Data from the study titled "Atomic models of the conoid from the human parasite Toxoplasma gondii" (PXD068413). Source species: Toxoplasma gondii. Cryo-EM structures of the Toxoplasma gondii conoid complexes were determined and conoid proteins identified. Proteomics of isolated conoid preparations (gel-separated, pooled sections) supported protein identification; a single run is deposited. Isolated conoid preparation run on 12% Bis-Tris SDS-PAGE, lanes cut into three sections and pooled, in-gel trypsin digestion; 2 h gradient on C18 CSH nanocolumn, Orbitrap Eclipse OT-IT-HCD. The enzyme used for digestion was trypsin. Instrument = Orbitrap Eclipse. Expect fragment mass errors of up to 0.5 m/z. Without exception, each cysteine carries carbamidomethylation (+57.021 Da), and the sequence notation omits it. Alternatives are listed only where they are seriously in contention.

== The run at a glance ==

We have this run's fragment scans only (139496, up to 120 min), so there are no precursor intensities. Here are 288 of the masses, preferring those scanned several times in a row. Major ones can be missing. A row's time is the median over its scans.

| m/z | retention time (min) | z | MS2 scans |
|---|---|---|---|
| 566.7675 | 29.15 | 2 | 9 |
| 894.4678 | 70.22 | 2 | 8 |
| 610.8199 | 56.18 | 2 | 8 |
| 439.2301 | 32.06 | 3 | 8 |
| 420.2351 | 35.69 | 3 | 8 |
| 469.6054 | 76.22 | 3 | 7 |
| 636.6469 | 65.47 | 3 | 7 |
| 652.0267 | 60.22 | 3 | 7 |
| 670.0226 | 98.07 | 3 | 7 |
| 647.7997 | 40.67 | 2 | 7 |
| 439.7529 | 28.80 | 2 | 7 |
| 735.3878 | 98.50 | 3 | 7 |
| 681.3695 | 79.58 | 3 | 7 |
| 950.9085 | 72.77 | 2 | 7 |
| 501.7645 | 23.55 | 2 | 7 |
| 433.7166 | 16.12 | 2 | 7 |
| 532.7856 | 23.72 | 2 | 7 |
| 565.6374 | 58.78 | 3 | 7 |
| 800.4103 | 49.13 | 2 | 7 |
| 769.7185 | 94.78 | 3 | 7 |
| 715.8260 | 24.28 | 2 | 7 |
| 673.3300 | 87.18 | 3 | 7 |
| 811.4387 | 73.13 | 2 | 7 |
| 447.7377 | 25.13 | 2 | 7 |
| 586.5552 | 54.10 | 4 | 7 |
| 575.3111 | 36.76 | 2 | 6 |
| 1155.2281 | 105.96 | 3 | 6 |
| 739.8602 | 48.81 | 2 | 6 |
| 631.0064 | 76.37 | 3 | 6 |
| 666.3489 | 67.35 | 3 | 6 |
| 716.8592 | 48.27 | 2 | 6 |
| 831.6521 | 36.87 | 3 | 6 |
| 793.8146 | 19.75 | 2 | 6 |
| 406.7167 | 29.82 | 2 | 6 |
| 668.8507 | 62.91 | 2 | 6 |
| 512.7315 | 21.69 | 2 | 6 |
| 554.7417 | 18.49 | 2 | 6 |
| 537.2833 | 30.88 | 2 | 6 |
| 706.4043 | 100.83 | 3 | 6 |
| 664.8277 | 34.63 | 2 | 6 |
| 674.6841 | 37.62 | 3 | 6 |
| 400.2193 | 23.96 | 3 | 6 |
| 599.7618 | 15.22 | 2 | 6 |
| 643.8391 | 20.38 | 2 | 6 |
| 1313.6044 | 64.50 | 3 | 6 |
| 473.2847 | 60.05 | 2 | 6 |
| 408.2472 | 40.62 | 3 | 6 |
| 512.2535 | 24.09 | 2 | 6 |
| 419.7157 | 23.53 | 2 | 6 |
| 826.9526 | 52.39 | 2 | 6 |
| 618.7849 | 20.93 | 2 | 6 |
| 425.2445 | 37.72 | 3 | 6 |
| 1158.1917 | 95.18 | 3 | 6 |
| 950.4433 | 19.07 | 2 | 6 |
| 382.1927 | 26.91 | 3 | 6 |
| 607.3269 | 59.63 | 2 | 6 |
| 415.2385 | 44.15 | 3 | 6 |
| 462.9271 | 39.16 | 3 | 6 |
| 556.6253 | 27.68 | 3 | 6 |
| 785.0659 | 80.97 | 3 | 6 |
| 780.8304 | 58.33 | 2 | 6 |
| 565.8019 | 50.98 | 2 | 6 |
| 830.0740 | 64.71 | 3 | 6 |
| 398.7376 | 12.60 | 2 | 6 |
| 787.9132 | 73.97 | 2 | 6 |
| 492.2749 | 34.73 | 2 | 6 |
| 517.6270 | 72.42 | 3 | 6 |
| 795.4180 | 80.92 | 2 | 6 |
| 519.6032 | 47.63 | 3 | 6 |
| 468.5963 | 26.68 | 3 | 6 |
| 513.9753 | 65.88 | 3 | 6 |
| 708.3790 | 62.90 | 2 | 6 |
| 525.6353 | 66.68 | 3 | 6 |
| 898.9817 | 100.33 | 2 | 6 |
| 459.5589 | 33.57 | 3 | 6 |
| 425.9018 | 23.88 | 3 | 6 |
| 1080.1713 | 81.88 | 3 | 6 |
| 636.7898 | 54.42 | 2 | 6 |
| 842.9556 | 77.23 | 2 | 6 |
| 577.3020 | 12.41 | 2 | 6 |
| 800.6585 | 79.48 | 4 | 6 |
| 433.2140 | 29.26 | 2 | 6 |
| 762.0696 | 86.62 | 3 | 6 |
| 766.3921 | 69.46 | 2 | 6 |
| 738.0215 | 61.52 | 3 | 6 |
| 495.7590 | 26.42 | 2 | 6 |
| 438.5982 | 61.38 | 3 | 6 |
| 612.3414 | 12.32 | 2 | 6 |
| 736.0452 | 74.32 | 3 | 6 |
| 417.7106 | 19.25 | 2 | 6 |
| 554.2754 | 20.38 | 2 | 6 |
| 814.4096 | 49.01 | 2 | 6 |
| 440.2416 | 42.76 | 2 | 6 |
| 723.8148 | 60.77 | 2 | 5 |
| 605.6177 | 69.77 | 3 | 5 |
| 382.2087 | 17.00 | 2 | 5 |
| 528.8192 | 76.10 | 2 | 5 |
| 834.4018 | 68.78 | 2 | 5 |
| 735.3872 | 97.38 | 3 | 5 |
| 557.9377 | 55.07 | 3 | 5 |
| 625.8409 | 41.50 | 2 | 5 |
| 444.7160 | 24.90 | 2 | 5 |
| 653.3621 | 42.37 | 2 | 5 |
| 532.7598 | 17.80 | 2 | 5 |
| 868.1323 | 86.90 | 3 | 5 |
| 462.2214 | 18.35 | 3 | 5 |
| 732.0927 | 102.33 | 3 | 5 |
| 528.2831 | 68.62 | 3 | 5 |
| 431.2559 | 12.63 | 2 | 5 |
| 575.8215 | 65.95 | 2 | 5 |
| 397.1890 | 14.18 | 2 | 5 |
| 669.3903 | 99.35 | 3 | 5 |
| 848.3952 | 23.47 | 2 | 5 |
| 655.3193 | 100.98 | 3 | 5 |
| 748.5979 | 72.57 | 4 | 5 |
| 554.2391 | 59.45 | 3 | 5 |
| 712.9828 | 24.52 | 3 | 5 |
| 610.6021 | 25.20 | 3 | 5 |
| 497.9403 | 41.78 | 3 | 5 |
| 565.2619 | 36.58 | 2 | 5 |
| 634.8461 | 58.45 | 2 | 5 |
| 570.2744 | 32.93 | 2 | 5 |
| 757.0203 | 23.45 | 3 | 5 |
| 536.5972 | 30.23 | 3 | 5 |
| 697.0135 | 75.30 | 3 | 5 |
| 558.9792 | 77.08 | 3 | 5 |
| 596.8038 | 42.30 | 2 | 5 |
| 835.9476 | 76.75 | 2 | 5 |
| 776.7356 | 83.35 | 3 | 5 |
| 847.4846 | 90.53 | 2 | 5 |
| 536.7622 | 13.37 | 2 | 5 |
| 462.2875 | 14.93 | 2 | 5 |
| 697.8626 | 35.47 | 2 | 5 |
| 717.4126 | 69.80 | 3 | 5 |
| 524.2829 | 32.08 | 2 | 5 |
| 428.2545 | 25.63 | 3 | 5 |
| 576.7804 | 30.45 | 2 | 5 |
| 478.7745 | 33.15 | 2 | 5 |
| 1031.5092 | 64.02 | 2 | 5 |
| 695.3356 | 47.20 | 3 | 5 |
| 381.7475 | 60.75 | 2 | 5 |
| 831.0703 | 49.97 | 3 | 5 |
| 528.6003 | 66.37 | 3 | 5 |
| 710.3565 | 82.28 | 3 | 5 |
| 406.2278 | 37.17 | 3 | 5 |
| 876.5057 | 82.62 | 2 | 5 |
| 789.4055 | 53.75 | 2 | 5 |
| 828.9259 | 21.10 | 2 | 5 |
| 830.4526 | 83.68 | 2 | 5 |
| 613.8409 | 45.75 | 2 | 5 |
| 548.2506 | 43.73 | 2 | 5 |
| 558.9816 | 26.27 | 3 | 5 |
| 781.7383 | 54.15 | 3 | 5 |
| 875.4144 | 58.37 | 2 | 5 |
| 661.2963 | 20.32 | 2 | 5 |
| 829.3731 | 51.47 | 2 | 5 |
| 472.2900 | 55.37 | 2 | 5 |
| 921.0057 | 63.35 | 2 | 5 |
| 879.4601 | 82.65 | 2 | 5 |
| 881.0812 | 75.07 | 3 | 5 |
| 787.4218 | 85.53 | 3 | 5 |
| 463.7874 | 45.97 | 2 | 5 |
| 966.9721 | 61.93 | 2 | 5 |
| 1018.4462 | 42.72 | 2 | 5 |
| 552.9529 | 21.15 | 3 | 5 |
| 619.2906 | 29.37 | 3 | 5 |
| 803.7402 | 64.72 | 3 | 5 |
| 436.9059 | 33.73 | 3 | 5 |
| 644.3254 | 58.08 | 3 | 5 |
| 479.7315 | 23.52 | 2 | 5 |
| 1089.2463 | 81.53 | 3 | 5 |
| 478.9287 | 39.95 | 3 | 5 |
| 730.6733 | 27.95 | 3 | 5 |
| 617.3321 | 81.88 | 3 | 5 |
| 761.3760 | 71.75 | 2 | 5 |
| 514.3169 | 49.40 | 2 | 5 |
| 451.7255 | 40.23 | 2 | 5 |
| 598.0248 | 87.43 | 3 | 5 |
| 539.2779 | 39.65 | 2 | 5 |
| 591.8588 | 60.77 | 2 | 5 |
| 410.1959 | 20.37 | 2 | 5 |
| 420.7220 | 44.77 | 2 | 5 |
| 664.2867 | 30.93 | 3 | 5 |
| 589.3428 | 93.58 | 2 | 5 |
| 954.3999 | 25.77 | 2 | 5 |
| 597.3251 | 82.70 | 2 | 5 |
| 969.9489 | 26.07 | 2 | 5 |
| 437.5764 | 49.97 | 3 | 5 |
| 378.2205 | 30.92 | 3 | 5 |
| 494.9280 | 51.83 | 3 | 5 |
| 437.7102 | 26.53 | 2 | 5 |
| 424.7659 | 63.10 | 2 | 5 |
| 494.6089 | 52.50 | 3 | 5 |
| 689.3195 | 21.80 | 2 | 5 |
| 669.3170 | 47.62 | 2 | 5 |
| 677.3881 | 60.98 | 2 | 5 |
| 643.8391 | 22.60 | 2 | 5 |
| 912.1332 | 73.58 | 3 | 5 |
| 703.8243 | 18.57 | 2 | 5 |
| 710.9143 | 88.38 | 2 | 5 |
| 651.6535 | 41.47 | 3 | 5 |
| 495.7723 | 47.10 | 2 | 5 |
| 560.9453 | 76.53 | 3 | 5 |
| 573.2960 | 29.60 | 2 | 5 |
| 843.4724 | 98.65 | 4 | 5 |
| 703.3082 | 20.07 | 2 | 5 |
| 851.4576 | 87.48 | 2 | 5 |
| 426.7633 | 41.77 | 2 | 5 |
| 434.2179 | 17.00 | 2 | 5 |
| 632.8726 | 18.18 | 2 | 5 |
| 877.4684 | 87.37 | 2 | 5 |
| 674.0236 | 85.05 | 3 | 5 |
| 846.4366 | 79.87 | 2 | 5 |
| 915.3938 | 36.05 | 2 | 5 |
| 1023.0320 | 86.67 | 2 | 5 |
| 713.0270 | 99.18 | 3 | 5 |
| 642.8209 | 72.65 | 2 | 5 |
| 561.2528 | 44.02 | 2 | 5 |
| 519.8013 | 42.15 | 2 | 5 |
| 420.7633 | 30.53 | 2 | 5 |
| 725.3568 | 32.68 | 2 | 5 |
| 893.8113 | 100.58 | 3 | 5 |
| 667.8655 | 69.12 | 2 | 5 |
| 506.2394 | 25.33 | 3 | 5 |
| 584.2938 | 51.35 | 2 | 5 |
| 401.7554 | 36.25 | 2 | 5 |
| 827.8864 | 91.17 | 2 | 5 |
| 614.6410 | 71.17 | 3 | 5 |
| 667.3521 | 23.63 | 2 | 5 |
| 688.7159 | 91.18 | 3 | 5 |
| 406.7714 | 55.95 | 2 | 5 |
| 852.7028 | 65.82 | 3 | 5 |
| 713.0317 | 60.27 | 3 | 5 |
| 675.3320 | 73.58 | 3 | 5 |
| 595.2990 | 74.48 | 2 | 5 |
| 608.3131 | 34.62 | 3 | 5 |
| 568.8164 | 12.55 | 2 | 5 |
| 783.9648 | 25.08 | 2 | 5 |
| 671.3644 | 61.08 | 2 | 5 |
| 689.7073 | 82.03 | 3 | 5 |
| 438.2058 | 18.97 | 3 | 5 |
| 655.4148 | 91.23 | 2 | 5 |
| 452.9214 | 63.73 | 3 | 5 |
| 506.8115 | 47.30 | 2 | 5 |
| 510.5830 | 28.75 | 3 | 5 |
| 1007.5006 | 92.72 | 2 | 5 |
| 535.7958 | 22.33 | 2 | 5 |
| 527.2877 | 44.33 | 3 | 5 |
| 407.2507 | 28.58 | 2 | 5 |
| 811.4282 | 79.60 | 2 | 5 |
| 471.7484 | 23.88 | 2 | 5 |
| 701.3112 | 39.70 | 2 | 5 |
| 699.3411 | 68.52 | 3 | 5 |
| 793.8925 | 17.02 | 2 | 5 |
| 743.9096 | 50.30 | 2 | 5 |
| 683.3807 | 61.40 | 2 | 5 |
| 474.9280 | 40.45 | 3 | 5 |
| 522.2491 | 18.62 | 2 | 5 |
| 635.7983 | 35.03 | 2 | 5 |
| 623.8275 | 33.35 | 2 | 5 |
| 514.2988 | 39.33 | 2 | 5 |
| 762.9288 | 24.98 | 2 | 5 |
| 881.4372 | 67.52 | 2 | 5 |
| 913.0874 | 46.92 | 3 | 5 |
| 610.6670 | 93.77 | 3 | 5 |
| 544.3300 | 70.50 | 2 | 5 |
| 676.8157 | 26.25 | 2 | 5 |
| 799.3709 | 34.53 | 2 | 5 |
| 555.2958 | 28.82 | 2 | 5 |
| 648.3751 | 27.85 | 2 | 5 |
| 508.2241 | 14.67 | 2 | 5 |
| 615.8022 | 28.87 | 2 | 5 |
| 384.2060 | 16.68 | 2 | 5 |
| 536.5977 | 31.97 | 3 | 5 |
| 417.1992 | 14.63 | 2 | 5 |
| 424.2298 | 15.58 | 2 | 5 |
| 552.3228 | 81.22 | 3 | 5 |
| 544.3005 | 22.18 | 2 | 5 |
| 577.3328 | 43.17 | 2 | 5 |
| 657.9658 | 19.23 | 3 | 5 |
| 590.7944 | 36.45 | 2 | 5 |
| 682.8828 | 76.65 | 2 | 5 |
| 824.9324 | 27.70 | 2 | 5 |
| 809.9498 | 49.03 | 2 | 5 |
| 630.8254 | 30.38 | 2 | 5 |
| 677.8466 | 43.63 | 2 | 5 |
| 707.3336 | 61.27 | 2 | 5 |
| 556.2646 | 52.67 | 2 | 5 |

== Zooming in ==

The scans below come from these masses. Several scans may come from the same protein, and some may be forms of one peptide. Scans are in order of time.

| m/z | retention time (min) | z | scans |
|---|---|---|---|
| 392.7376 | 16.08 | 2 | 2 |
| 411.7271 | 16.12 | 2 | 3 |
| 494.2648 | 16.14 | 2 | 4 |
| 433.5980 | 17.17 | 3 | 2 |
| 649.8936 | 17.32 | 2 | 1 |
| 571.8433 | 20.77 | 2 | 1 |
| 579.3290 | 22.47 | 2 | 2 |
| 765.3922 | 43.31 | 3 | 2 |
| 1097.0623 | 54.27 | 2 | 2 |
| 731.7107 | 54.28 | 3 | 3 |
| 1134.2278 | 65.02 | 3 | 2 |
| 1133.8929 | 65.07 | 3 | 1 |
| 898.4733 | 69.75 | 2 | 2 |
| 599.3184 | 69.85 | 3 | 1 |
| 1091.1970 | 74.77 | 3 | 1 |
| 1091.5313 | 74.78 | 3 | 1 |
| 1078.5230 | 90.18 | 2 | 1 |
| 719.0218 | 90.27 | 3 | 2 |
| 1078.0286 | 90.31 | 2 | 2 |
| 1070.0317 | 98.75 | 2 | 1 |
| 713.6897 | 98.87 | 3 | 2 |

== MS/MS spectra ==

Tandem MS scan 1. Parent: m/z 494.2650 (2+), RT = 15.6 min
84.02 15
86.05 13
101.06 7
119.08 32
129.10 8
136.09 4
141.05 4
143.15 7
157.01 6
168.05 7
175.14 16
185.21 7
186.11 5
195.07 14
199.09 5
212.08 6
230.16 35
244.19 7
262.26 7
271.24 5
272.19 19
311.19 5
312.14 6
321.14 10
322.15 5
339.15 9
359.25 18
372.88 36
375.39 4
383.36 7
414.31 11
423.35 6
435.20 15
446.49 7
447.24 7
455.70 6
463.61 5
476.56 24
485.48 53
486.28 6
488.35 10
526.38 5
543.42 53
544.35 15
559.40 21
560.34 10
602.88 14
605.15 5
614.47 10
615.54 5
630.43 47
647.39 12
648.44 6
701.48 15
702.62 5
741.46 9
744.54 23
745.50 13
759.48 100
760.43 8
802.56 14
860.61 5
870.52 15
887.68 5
Assigned peaks:
mz,ion
485.48,precursor-H2O++
543.42,y5
272.19,y5++
175.14,y1
544.35,y5 13C
701.48,y7
802.56,y8
86.05,L/I immonium
614.47,y6
168.05,b2-H2O
446.49,y4
262.26,y2
101.06,a1
244.19,y2-H2O
702.62,y7 13C
526.38,y5-NH3
375.39,y3
ID: QGTSAPALSR
Chance of being right: 99%
From: Uncharacterized protein (TGME49_306190, A0A125YVN5)

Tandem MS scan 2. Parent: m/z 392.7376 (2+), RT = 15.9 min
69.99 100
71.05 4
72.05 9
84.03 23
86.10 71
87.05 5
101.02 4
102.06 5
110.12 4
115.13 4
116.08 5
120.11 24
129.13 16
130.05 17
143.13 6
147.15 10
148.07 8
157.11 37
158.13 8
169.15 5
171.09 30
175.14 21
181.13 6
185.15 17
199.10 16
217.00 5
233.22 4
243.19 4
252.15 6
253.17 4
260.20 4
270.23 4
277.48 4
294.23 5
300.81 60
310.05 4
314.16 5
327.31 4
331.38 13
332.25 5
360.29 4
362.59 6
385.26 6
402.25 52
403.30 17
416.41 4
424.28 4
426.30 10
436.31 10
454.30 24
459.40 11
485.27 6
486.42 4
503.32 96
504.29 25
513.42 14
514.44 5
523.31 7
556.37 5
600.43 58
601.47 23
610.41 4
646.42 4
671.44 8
Assigned peaks:
mz,ion
69.99,P immonium
503.32,y5
300.81,y6++
600.43,y6
402.25,y4
157.11,a2
504.29,y5 13C
454.30,b5
601.47,y6 13C
175.14,y1
185.15,b2
403.30,y4 13C
331.38,y3
426.30,a5
436.31,b5-H2O
72.05,V immonium
671.44,y7
252.15,y5++
385.26,y4-NH3
485.27,y5-H2O
314.16,y3-NH3
610.41,b7
ID: LAPTAGVR
Chance of being right: 99%
From: Uncharacterized protein (TGME49_306190, A0A125YVN5)

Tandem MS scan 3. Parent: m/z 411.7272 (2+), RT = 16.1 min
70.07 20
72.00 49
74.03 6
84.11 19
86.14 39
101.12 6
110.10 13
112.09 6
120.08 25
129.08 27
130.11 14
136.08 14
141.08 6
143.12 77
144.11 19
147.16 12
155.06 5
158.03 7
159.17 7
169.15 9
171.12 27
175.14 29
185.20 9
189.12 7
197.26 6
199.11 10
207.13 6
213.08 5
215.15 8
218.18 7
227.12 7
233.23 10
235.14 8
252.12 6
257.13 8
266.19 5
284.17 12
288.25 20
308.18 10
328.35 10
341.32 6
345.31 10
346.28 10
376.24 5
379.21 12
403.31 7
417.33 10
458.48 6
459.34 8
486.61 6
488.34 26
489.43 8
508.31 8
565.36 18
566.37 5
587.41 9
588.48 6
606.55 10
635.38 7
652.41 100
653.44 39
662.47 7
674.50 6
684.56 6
Assigned peaks:
mz,ion
652.41,y6
143.12,a2
72.00,V immonium
653.44,y6 13C
175.14,y1
171.12,b2
565.36,y5
136.08,Y immonium
345.31,y3
508.31,y4
635.38,y6-NH3
376.24,y7++
566.37,y5 13C
ID: AVSGYAVR
Chance of being right: 99%
From: Uncharacterized protein (TGME49_306190, A0A125YVN5)

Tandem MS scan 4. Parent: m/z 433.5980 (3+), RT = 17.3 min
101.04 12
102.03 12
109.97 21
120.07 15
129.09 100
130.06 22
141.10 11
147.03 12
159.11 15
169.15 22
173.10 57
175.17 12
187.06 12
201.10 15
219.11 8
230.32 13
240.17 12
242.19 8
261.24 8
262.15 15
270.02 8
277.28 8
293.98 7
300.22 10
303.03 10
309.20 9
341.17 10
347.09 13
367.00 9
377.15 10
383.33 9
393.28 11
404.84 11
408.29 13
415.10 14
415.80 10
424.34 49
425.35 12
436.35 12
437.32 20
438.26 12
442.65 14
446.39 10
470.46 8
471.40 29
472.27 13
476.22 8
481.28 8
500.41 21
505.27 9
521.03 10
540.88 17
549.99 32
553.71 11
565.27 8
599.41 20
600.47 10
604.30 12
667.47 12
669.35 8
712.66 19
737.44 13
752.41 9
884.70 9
Assigned peaks:
mz,ion
173.10,a2
549.99,y10++
471.40,y4
500.41,y9++
599.41,y5 or y11++
712.66,y6
201.10,b2
415.10,b4 or b8++
175.17,y1
300.22,b3
303.03,y2
884.70,y8
293.98,b6++
ID: TVVDATLKPAKR
Chance of being right: 99%
From: Uncharacterized protein (TGME49_306190, A0A125YVN5)

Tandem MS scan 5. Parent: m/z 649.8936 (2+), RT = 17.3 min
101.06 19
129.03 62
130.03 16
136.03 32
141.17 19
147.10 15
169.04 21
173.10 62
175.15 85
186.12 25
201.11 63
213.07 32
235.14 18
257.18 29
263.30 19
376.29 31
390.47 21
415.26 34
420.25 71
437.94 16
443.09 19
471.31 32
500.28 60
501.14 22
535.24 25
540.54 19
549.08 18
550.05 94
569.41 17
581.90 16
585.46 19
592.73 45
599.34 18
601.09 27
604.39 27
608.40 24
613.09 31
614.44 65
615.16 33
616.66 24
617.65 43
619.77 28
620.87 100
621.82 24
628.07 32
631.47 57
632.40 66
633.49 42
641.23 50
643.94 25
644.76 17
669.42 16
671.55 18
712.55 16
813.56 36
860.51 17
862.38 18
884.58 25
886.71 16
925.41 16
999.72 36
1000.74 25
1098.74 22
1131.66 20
Same neutral mass as scan 4, at another charge and at about the same time. The peaks in common include scan 4's b2, y1, y4, y6, y8, y9++ and y10++.
Assigned peaks:
mz,ion
550.05,y10++
175.15,y1
201.11,b2
173.10,a2
500.28,y9++
641.23,precursor-H2O++
999.72,y9
813.56,y7
415.26,b4
471.31,y4
884.58,y8
1000.74,y9 13C
1098.74,y10
443.09,y8++
599.34,y5
569.41,b6-H2O
925.41,b9
712.55,y6
ID: TVVDATLKPAKR
Chance of being right: 99%
From: Uncharacterized protein (TGME49_306190, A0A125YVN5)

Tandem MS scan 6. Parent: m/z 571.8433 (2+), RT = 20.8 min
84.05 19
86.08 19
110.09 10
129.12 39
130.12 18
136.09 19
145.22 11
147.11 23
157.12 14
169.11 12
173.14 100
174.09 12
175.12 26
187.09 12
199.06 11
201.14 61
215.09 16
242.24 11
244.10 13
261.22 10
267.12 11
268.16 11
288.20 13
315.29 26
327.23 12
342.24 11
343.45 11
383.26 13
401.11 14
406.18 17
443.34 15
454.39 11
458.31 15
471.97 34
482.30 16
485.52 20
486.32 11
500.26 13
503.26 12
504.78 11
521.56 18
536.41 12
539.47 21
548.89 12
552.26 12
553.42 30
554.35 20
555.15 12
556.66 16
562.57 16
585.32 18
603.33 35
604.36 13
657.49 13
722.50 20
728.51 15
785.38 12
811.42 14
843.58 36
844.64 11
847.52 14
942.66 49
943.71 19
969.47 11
Compared with scan 4, this peptide measures about 156.10 Da lighter. The peaks in common include that scan's b2. Moved by the same mass, divided by the ion's charge: that scan's y2 to 147.11 (y1 here), y4 to 315.29 (y3 here), y8 to 728.51 (y7 here), y10++ to 471.97 (y9++ here).
Assigned peaks:
mz,ion
173.14,a2
201.14,b2
942.66,y9
129.12,y1-H2O
843.58,y8
471.97,y9++
315.29,y3
147.11,y1
539.47,y5-NH3
86.08,L/I immonium
943.71,y9 13C
521.56,y10++
728.51,y7
443.34,y4
657.49,y6
844.64,y8 13C
ID: TVVDATLKPAK
Chance of being right: 99%
From: Uncharacterized protein (TGME49_306190, A0A125YVN5)

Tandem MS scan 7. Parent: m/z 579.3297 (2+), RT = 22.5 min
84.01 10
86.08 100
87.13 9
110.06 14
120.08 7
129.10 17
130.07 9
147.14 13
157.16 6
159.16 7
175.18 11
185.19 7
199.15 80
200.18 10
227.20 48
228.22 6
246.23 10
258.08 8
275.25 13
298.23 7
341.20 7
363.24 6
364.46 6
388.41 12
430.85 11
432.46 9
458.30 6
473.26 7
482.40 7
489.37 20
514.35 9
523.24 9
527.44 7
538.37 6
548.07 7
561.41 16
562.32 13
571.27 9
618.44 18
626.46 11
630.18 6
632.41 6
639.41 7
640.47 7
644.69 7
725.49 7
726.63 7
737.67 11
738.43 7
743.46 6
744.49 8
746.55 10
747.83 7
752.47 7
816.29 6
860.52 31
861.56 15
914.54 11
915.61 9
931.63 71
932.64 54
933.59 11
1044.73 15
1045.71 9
Assigned peaks:
mz,ion
199.15,a2
931.63,y8
932.64,y8 13C
227.20,b2
860.52,y7
489.37,y4
618.44,y5
129.10,y1-H2O
1044.73,y9
861.56,y7 13C
275.25,y2
147.14,y1
388.41,y3
430.85,y7++
914.54,y8-NH3
746.55,y6
1045.71,y9 13C
752.47,b7-H2O
298.23,b3
ID: ILANQETLQK
Chance of being right: 99%
From: Uncharacterized protein (TGME49_306190, A0A125YVN5)

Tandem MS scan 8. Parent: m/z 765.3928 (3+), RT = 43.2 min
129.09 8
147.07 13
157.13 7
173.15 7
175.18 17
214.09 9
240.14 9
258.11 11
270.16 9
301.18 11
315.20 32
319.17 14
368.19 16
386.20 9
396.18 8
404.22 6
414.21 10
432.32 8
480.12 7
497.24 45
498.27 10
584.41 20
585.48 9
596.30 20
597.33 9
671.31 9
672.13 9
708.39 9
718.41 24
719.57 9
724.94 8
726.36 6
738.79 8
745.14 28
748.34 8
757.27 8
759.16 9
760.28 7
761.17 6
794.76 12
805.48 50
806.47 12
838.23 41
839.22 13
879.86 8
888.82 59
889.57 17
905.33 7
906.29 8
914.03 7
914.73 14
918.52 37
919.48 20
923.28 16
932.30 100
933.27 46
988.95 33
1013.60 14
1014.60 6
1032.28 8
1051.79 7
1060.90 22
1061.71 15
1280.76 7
Assigned peaks:
mz,ion
932.30,y19++
888.82,y18++
497.24,y15+++
838.23,y17++
988.95,y20++
315.20,y3
745.14,y15++
1060.90,y22++
584.41,y6
175.18,b2
319.17,b4
914.73,y10
147.07,y1
794.76,y16++
301.18,b4-H2O
414.21,b5-H2O
671.31,y14++
214.09,b3-H2O
585.48,y6 13C
1032.28,y21++
129.09,y1-H2O
432.32,b5
1051.79,y22-H2O++
157.13,b2-H2O
726.36,b15++
ID: SSGSLSTSVFRPSSASTAPATPAK
Chance of being right: 98%
From: Uncharacterized protein (TGME49_306190, A0A125YVN5)

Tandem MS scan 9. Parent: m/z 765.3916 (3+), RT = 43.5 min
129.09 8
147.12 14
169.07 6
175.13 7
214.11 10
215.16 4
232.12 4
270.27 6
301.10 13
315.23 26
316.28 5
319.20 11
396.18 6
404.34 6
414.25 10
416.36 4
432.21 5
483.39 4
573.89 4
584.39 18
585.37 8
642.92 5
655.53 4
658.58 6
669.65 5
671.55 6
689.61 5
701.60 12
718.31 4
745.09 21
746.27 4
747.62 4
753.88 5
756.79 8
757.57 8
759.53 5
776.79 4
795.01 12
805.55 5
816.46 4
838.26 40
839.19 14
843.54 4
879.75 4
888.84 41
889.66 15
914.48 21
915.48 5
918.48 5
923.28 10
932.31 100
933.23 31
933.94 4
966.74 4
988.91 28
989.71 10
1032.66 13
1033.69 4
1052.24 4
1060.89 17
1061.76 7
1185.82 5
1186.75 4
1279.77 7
Same precursor as scan 8 and at about the same time. The peaks in common include that scan's y10, y14++, y15++, y17++, y18++, y19++, y20++ and y22++.
Assigned peaks:
mz,ion
932.31,y19++
888.84,y18++
838.26,y17++
988.91,y20++
315.23,y3
914.48,y10
745.09,y15++
584.39,y6
1060.89,y22++
147.12,y1
301.10,b4-H2O
319.20,b4
414.25,b5-H2O
214.11,b3-H2O
129.09,y1-H2O
585.37,y6 13C
175.13,b2
671.55,y14++
432.21,b5
915.48,y10 13C
232.12,b3
843.54,y9
655.53,y7
416.36,y4
ID: SSGSLSTSVFRPSSASTAPATPAK
Chance of being right: 99%
From: Uncharacterized protein (TGME49_306190, A0A125YVN5)

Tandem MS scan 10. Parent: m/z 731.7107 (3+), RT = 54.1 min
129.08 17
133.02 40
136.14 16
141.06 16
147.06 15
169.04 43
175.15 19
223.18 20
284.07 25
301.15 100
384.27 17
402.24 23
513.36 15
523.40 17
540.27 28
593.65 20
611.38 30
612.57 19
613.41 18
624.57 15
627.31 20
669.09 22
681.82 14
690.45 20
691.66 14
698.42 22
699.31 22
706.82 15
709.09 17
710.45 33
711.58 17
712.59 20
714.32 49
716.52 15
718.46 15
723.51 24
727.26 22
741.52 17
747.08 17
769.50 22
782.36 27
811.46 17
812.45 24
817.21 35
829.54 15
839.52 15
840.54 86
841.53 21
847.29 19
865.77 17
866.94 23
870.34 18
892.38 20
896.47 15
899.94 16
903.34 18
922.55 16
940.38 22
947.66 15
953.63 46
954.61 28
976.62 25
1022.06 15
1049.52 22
Assigned peaks:
mz,ion
301.15,y3
840.54,b9
953.63,b10
133.02,y1
954.61,b10 13C
782.36,b17++
402.24,y4
698.42,b7
769.50,b8
841.53,b9 13C
627.31,b6
747.08,b16++
811.46,y8-H2O
384.27,y4-H2O
896.47,b19++
1022.06,b22-H2O++
513.36,b5
829.54,y8
ID: LKAEANAAALPADGAQAVETPAN
Chance of being right: 99%
From: Uncharacterized protein (TGME49_306190, A0A125YVN5)

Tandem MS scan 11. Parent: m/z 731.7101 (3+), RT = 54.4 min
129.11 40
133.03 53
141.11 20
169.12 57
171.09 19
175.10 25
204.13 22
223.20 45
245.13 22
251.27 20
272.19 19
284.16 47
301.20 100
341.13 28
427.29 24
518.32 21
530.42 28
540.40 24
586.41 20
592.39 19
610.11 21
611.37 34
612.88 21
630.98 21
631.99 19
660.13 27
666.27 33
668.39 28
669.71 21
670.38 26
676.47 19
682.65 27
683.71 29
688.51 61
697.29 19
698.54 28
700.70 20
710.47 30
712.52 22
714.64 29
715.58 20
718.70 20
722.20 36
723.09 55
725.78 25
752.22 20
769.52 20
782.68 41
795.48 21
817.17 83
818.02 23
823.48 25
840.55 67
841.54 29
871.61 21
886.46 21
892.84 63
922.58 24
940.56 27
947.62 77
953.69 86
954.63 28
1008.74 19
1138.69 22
The same precursor as scan 10 and at about the same time. Recurring here: that scan's b7, b8, b9, b10, b17++, y1 and y3.
Assigned peaks:
mz,ion
301.20,y3
953.69,b10
840.55,b9
133.03,y1
782.68,b17++
841.54,b9 13C
954.63,b10 13C
698.54,b7
940.56,y10-NH3
725.78,precursor-H2O+++
204.13,y2
610.11,b13-H2O++
769.52,b8
ID: LKAEANAAALPADGAQAVETPAN
Chance of being right: 90%
From: Uncharacterized protein (TGME49_306190, A0A125YVN5)

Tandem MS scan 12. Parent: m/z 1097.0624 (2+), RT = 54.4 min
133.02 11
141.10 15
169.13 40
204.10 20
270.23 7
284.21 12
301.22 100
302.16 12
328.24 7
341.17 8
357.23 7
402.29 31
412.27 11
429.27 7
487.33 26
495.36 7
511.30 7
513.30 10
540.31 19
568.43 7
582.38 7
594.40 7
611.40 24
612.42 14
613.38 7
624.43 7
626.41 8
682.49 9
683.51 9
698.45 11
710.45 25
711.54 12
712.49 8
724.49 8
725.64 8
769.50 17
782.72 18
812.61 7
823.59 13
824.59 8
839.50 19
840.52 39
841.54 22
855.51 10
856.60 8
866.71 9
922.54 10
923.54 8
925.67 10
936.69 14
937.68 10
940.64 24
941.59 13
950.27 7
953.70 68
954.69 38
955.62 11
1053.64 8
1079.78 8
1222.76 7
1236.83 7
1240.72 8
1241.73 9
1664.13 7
Same neutral mass as scan 10, in a different charge state and at about the same time. Recurring here: scan 10's b7, b8, b9, b10, b17++, y1, y3 and y4.
Assigned peaks:
mz,ion
301.22,y3
953.70,b10
840.52,b9
954.69,b10 13C
402.29,y4
841.54,b9 13C
204.10,y2
782.72,b17++
769.50,b8
936.69,b10-NH3
823.59,b9-NH3
284.21,y3-NH3
698.45,b7
133.02,y1
937.68,b10-NH3 13C
925.67,a10
513.30,b5 or y5-H2O
824.59,b9-NH3 13C
1240.72,y13
495.36,b5-H2O
1236.83,b13
1222.76,y13-H2O
812.61,a9
ID: LKAEANAAALPADGAQAVETPAN
Chance of being right: 99%
From: Uncharacterized protein (TGME49_306190, A0A125YVN5)

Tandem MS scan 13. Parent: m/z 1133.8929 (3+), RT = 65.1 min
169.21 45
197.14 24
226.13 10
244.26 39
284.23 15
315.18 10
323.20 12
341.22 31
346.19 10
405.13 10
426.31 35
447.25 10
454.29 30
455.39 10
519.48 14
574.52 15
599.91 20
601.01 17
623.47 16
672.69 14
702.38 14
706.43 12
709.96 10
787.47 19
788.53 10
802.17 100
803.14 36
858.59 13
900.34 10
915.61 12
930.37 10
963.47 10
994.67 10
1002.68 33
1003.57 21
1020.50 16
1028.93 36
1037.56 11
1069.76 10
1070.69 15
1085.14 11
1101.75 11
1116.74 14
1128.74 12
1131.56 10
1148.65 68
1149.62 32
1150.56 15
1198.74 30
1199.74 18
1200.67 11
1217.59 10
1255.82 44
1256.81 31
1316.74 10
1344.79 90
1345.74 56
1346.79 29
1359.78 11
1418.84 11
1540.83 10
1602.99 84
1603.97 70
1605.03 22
Assigned peaks:
mz,ion
802.17,y16++
1344.79,b12
1602.99,y16
1603.97,y16 13C
1148.65,b10
1345.74,b12 13C
1255.82,y13
244.26,y2 or b2
1028.93,y21++
426.31,b4-NH3
1002.68,y10
1149.62,b10 13C
1256.81,y13 13C
1198.74,y12
599.91,y12++
787.47,y8
623.47,b11++
1020.50,b9
702.38,b6
858.59,y17++
915.61,y9
1418.84,y14
1101.75,y11
963.47,b8
788.53,y8 13C
1316.74,a12
315.18,b3 or y3
1540.83,b14
1131.56,b10-NH3
709.96,y14++
ID: KDAQCVTCGQPVPVSGLPSYGPVSQTQTAAAPK
Chance of being right: 99%
From: Uncharacterized protein (TGME49_306190, A0A125YVN5)

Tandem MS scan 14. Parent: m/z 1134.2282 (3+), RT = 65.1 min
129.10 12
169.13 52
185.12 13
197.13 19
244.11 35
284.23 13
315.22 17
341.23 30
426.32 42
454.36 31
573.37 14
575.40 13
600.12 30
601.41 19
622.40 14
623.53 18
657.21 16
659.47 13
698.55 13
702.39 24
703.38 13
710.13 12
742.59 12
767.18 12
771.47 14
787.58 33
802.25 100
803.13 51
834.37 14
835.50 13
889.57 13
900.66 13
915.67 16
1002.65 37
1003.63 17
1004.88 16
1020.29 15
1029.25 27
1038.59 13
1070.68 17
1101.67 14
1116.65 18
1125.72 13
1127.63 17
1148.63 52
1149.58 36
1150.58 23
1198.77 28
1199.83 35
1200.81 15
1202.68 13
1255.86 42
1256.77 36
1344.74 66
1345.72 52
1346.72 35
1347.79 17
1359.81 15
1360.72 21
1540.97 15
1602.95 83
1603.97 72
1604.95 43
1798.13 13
Assigned peaks:
mz,ion
802.25,y16++
1602.95,y16
1603.97,y16 13C
1344.74,b12
1345.72,b12 13C
1148.63,b10
426.32,b4-NH3
1255.86,y13
1002.65,y10
1149.58,b10 13C
1256.77,y13 13C
244.11,b2 or y2
1199.83,b23++
787.58,y8
600.12,y12++
1198.77,y12
702.39,b6
623.53,b11++
315.22,b3 or y3
1003.63,y10 13C
915.67,y9
1540.97,b14
1101.67,y11
703.38,b6 13C
710.13,y14++
ID: KDAQCVTCGQPVPVSGLPSYGPVSQTQTAAAPK as its M+1 isotope
Chance of being right: 98%
From: Uncharacterized protein (TGME49_306190, A0A125YVN5)

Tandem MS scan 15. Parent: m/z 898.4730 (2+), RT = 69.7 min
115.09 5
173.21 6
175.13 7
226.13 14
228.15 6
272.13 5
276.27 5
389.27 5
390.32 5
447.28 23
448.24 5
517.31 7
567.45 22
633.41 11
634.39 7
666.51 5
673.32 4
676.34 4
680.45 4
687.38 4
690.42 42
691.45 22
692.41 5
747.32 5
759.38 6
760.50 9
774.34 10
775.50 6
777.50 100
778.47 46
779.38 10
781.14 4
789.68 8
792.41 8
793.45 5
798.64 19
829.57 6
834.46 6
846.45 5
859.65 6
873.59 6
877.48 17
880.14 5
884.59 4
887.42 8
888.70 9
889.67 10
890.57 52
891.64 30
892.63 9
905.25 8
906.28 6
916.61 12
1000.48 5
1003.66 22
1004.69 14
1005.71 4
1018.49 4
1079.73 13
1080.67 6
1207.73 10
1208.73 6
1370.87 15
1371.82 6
Assigned peaks:
mz,ion
567.45,y5
798.64,y13++
1370.87,y11
1079.73,y9
916.61,y8
1207.73,y10
889.67,precursor-H2O++
175.13,y1
1371.82,y11 13C
829.57,y7
1208.73,y10 13C
173.21,a2
1080.67,y9 13C
272.13,y2
666.51,y6
ID: TVPQYQYSYVPVVPR
Chance of being right: 90%
From: Uncharacterized protein (TGME49_306190, A0A125YVN5)

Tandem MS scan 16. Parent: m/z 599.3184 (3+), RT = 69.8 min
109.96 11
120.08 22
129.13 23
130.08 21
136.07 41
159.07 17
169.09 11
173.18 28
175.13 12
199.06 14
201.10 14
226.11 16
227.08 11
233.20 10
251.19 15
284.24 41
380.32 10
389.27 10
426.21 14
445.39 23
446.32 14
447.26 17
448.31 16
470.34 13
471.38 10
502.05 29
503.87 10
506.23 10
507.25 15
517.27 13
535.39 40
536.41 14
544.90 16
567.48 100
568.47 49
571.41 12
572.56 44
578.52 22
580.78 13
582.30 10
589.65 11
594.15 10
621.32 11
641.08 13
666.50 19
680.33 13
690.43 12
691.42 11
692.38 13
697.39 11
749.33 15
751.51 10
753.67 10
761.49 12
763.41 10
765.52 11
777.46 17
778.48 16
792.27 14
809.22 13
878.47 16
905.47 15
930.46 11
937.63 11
The same neutral mass as scan 15, in a different charge state and at about the same time. Recurring here: scan 15's y1, y5 and y6.
Assigned peaks:
mz,ion
567.48,y5
568.47,y5 13C
136.07,Y immonium
284.24,y5++
173.18,a2
666.50,y6
426.21,b4
201.10,b2
470.34,y4
175.13,y1
ID: TVPQYQYSYVPVVPR
Chance of being right: 99%
From: Uncharacterized protein (TGME49_306190, A0A125YVN5)

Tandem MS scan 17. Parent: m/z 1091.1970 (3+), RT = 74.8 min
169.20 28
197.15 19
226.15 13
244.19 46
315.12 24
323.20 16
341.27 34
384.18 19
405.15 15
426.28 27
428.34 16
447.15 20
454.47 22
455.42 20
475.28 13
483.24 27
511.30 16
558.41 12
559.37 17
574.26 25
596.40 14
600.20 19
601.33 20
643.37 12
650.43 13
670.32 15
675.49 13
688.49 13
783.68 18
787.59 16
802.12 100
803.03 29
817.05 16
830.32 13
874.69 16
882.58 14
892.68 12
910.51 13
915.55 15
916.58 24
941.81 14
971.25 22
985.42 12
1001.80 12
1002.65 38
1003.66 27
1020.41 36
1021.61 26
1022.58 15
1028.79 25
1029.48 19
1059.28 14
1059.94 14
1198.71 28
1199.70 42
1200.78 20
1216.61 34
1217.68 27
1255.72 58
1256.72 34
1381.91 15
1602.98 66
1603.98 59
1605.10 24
Compared with scan 13, the neutral mass is about 128.09 Da lighter. Shared peaks include scan 13's y8, y9, y10, y12, y13, y16 and y16++. Shifted by that mass, divided by the ion's charge: that scan's b6 to 574.26 (b5 here), b10 to 1020.41 (b9 here), b11++ to 559.37 (b10++ here), b12 to 1216.61 (b11 here).
Assigned peaks:
mz,ion
802.12,y16++
1602.98,y16
1603.98,y16 13C
1255.72,y13
244.19,y2
1002.65,y10
1020.41,b9
1256.72,y13 13C
1216.61,b11
1198.71,y12
1217.68,b11 13C
1003.66,y10 13C
574.26,b5
1028.79,y21++ or b20-H2O++
315.12,b3
971.25,y20-H2O++
559.37,b10++
787.59,y8
915.55,y9
226.15,y2-H2O
475.28,b4
558.41,y6
ID: DAQCVTCGQPVPVSGLPSYGPVSQTQTAAAPK
Chance of being right: 90%
From: Uncharacterized protein (TGME49_306190, A0A125YVN5)

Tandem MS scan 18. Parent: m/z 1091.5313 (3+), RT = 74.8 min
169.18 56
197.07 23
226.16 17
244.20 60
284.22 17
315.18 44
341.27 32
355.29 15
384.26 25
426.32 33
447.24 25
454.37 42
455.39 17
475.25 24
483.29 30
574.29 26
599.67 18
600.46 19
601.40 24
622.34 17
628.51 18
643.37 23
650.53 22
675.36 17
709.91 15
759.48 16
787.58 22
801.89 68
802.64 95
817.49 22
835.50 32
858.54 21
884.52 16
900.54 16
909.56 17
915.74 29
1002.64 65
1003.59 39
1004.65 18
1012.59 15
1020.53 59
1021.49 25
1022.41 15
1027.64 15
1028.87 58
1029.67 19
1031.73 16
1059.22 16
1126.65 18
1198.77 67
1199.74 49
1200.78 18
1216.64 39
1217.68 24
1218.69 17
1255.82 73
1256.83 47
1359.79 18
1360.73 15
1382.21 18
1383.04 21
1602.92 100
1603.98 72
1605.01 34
Assigned peaks:
mz,ion
1602.92,y16
1255.82,y13
1603.98,y16 13C
801.89,y16++
1198.77,y12
1002.64,y10
244.20,y2
1020.53,b9
1028.87,y21++
169.18,b2-H2O
1199.74,y12 13C
1256.83,y13 13C
315.18,b3 or y3
1003.59,y10 13C
1216.64,b11
835.50,b16++ or b7
915.74,y9
574.29,b5
1021.49,b9 13C
1217.68,b11 13C
475.25,b4
787.58,y8
817.49,b7-H2O
858.54,y17++
628.51,y13++
1126.65,y23++ or b22-H2O++
675.36,b6
709.91,y14++
ID: DAQCVTCGQPVPVSGLPSYGPVSQTQTAAAPK as its M+1 isotope
Chance of being right: 99%
From: Uncharacterized protein (TGME49_306190, A0A125YVN5)

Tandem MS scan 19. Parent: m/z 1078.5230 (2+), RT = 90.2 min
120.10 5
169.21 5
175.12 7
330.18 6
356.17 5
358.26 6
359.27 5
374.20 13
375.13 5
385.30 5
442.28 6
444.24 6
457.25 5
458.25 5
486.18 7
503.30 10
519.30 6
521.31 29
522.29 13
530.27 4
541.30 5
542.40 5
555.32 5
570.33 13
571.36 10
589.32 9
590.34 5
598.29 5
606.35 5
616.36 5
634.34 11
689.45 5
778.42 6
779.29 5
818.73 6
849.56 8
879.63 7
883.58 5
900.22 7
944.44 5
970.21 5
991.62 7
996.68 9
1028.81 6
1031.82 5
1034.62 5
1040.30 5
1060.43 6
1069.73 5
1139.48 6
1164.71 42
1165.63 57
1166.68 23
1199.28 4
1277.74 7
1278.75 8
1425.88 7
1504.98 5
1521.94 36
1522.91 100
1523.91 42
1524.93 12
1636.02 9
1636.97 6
Assigned peaks: -
ID: unknown

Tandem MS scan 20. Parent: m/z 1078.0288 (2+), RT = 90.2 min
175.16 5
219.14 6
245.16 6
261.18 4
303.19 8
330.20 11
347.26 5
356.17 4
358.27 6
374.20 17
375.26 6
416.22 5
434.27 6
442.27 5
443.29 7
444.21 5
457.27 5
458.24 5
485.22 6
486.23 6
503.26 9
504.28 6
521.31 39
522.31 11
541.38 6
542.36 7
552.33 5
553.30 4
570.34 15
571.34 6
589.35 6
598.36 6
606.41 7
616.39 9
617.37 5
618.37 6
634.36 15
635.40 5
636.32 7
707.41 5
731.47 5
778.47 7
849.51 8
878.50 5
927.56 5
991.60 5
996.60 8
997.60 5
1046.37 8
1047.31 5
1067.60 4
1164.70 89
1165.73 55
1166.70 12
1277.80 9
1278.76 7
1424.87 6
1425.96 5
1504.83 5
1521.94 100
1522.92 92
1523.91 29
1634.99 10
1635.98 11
Assigned peaks:
mz,ion
1521.94,y15
1522.92,y15 13C
1164.70,y12
1165.73,y12 13C
521.31,b5 or y5
374.20,b4
634.36,b6
1635.98,y16 13C
1634.99,y16
1277.80,y13
503.26,b5-H2O
616.39,b6-H2O
303.19,b3
996.60,y10
849.51,y9
606.41,a6
778.47,y8
636.32,y6
434.27,y4
1424.87,y14
618.37,y6-H2O
375.26,b4 13C
878.50,b8
635.40,b6 13C
997.60,y10 13C
1425.96,y14 13C
991.60,b9
707.41,y7
1504.83,y15-NH3
731.47,b7
1067.60,y11
356.17,b4-H2O
ID: SSQAM[+15.9949]LPFLPAFAAADSASTR
Chance of being right: 98%
From: Uncharacterized protein (TGME49_306190, A0A125YVN5)

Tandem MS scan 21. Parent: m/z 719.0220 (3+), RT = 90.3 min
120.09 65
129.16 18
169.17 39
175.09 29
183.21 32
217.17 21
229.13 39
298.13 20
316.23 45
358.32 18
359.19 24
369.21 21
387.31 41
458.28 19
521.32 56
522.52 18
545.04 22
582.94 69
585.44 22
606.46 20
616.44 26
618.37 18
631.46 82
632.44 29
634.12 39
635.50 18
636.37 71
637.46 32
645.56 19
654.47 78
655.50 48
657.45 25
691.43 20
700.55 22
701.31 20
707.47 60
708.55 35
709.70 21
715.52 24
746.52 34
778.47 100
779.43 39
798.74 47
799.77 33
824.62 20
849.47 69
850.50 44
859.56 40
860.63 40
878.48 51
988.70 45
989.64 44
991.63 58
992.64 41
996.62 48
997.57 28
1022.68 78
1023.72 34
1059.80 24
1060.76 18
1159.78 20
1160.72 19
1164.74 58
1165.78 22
Same neutral mass as scan 20, in a different charge state and at about the same time. Recurring here: scan 20's b8, y6, y7, y8, y9, y10 and y12.
Assigned peaks:
mz,ion
778.47,y8
636.37,y6
582.94,y12++
849.47,y9
120.09,F immonium
707.47,y7
1164.74,y12
521.32,y5 or b5
878.48,b8
996.62,y10
850.50,y9 13C
779.43,y8 13C
708.55,y7 13C
637.46,y6 13C
175.09,b2 or y1
997.57,y10 13C
616.44,b6-H2O
545.04,b10++
1165.78,y12 13C
1159.78,b11
618.37,y6-H2O
ID: SSQAM[+15.9949]LPFLPAFAAADSASTR
Chance of being right: 99%
From: Uncharacterized protein (TGME49_306190, A0A125YVN5)

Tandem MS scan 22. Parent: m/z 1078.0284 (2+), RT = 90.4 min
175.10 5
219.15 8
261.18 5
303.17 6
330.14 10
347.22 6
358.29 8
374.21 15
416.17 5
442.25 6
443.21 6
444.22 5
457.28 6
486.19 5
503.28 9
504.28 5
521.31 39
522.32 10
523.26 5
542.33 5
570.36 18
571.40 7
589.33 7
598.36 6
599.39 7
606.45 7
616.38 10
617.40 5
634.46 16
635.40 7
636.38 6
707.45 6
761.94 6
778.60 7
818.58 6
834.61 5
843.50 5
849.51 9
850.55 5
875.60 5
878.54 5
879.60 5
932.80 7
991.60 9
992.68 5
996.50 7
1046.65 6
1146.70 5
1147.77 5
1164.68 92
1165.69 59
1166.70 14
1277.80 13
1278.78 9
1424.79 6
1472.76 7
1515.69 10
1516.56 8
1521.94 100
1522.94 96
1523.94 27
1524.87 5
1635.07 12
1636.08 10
The same precursor as scan 20 and at about the same time. Recurring here: scan 20's y7, y8, y9, y10, y12, y13, y14 and y15.
Assigned peaks:
mz,ion
1521.94,y15
1522.94,y15 13C
1164.68,y12
1165.69,y12 13C
521.31,b5 or y5
634.46,b6
374.21,b4
1277.80,y13
1635.07,y16 or b16
616.38,b6-H2O
1278.78,y13 13C
849.51,y9
503.28,b5-H2O
991.60,b9
996.50,y10
635.40,b6 13C
778.60,y8
606.45,a6
1424.79,y14
303.17,b3
707.45,y7
992.68,b9 13C
878.54,b8
1147.77,y12-NH3
1146.70,y12-H2O
ID: SSQAM[+15.9949]LPFLPAFAAADSASTR
Chance of being right: 98%
From: Uncharacterized protein (TGME49_306190, A0A125YVN5)

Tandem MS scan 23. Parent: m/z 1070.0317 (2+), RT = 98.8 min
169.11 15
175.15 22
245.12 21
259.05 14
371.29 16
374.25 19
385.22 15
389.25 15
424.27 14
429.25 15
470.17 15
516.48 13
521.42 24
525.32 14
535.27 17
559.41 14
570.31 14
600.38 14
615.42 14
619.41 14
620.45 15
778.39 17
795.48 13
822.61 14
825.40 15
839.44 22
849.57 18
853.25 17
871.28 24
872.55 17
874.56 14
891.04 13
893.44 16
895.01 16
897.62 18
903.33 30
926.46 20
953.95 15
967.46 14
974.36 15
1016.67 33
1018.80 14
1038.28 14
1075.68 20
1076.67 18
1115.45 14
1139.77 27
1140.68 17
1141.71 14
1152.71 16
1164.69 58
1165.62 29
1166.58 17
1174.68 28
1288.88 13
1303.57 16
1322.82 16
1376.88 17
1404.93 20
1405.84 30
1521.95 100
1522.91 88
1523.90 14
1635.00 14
Relative to scan 22, this peptide measures about 15.99 Da lighter. The peaks in common include scan 22's b4, y8, y9, y12 and y15.
Assigned peaks:
mz,ion
1521.95,y15
1522.91,y15 13C
1164.69,y12
1165.62,y12 13C
521.42,y5
175.15,b2 or y1
374.25,b4
849.57,y9
778.39,y8
619.41,y6-NH3
600.38,b6-H2O
1635.00,y16
ID: SSQAMLPFLPAFAAADSASTR
Chance of being right: 90%
From: Uncharacterized protein (TGME49_306190, A0A125YVN5)

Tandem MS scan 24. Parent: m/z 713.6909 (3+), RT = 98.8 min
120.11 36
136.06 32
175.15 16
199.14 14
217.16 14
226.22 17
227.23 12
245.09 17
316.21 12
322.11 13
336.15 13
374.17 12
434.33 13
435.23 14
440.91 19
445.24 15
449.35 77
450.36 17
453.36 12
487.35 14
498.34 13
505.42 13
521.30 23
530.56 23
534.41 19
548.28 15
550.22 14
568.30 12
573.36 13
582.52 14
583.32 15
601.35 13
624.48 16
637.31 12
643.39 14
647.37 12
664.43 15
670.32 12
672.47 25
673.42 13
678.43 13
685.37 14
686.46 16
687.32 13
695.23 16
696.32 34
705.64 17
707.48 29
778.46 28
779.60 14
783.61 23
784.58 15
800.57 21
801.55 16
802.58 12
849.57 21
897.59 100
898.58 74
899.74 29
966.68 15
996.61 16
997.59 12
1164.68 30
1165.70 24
The same neutral mass as scan 23, at another charge and at about the same time. Shared peaks include that scan's y5, y8, y9 and y12.
Assigned peaks:
mz,ion
120.11,F immonium
1164.68,y12
707.48,y7
778.46,y8
672.47,b13-H2O++
1165.70,y12 13C
521.30,y5
849.57,y9
534.41,y11++
996.61,y10
175.15,b2 or y1
487.35,b5-H2O
779.60,y8 13C
434.33,y4
505.42,b5
601.35,b6-NH3
997.59,y10 13C
ID: SSQAMLPFLPAFAAADSASTR
Chance of being right: 99%
From: Uncharacterized protein (TGME49_306190, A0A125YVN5)

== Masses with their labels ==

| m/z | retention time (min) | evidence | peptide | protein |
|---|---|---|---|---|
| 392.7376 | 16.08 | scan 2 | LAPTAGVR | Uncharacterized protein (A0A125YVN5) |
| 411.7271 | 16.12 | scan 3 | AVSGYAVR | Uncharacterized protein (A0A125YVN5) |
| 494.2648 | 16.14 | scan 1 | QGTSAPALSR | Uncharacterized protein (A0A125YVN5) |
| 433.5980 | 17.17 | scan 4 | TVVDATLKPAKR | Uncharacterized protein (A0A125YVN5) |
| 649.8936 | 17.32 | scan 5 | TVVDATLKPAKR | Uncharacterized protein (A0A125YVN5) |
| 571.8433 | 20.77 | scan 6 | TVVDATLKPAK | Uncharacterized protein (A0A125YVN5) |
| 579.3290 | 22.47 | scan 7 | ILANQETLQK | Uncharacterized protein (A0A125YVN5) |
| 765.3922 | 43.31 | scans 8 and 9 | SSGSLSTSVFRPSSASTAPATPAK | Uncharacterized protein (A0A125YVN5) |
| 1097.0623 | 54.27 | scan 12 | LKAEANAAALPADGAQAVETPAN | Uncharacterized protein (A0A125YVN5) |
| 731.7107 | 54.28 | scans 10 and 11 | LKAEANAAALPADGAQAVETPAN | Uncharacterized protein (A0A125YVN5) |
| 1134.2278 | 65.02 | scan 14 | KDAQCVTCGQPVPVSGLPSYGPVSQTQTAAAPK as its M+1 isotope | Uncharacterized protein (A0A125YVN5) |
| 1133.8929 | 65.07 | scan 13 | KDAQCVTCGQPVPVSGLPSYGPVSQTQTAAAPK | Uncharacterized protein (A0A125YVN5) |
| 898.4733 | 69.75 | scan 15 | TVPQYQYSYVPVVPR | Uncharacterized protein (A0A125YVN5) |
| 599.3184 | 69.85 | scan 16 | TVPQYQYSYVPVVPR | Uncharacterized protein (A0A125YVN5) |
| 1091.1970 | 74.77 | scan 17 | DAQCVTCGQPVPVSGLPSYGPVSQTQTAAAPK | Uncharacterized protein (A0A125YVN5) |
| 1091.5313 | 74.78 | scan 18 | DAQCVTCGQPVPVSGLPSYGPVSQTQTAAAPK as its M+1 isotope | Uncharacterized protein (A0A125YVN5) |
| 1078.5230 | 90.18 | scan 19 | unknown | - |
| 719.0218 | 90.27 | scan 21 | SSQAM[+15.9949]LPFLPAFAAADSASTR | Uncharacterized protein (A0A125YVN5) |
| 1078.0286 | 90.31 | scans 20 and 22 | SSQAM[+15.9949]LPFLPAFAAADSASTR | Uncharacterized protein (A0A125YVN5) |
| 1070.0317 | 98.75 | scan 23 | SSQAMLPFLPAFAAADSASTR | Uncharacterized protein (A0A125YVN5) |
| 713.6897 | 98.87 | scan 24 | SSQAMLPFLPAFAAADSASTR | Uncharacterized protein (A0A125YVN5) |

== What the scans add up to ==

- Scans 1, 2, 3, 4, 5, 6, 7, 8, 9, 10, 11, 12, 13, 14, 15, 16, 17, 18, 20, 21, 22, 23 and 24: 12 peptides of Uncharacterized protein (TGME49_306190, A0A125YVN5). These scans cover residues 83-92, 218-262, 279-303, 309-316, 322-333, 398-405 and 414-469 of its 469 residues.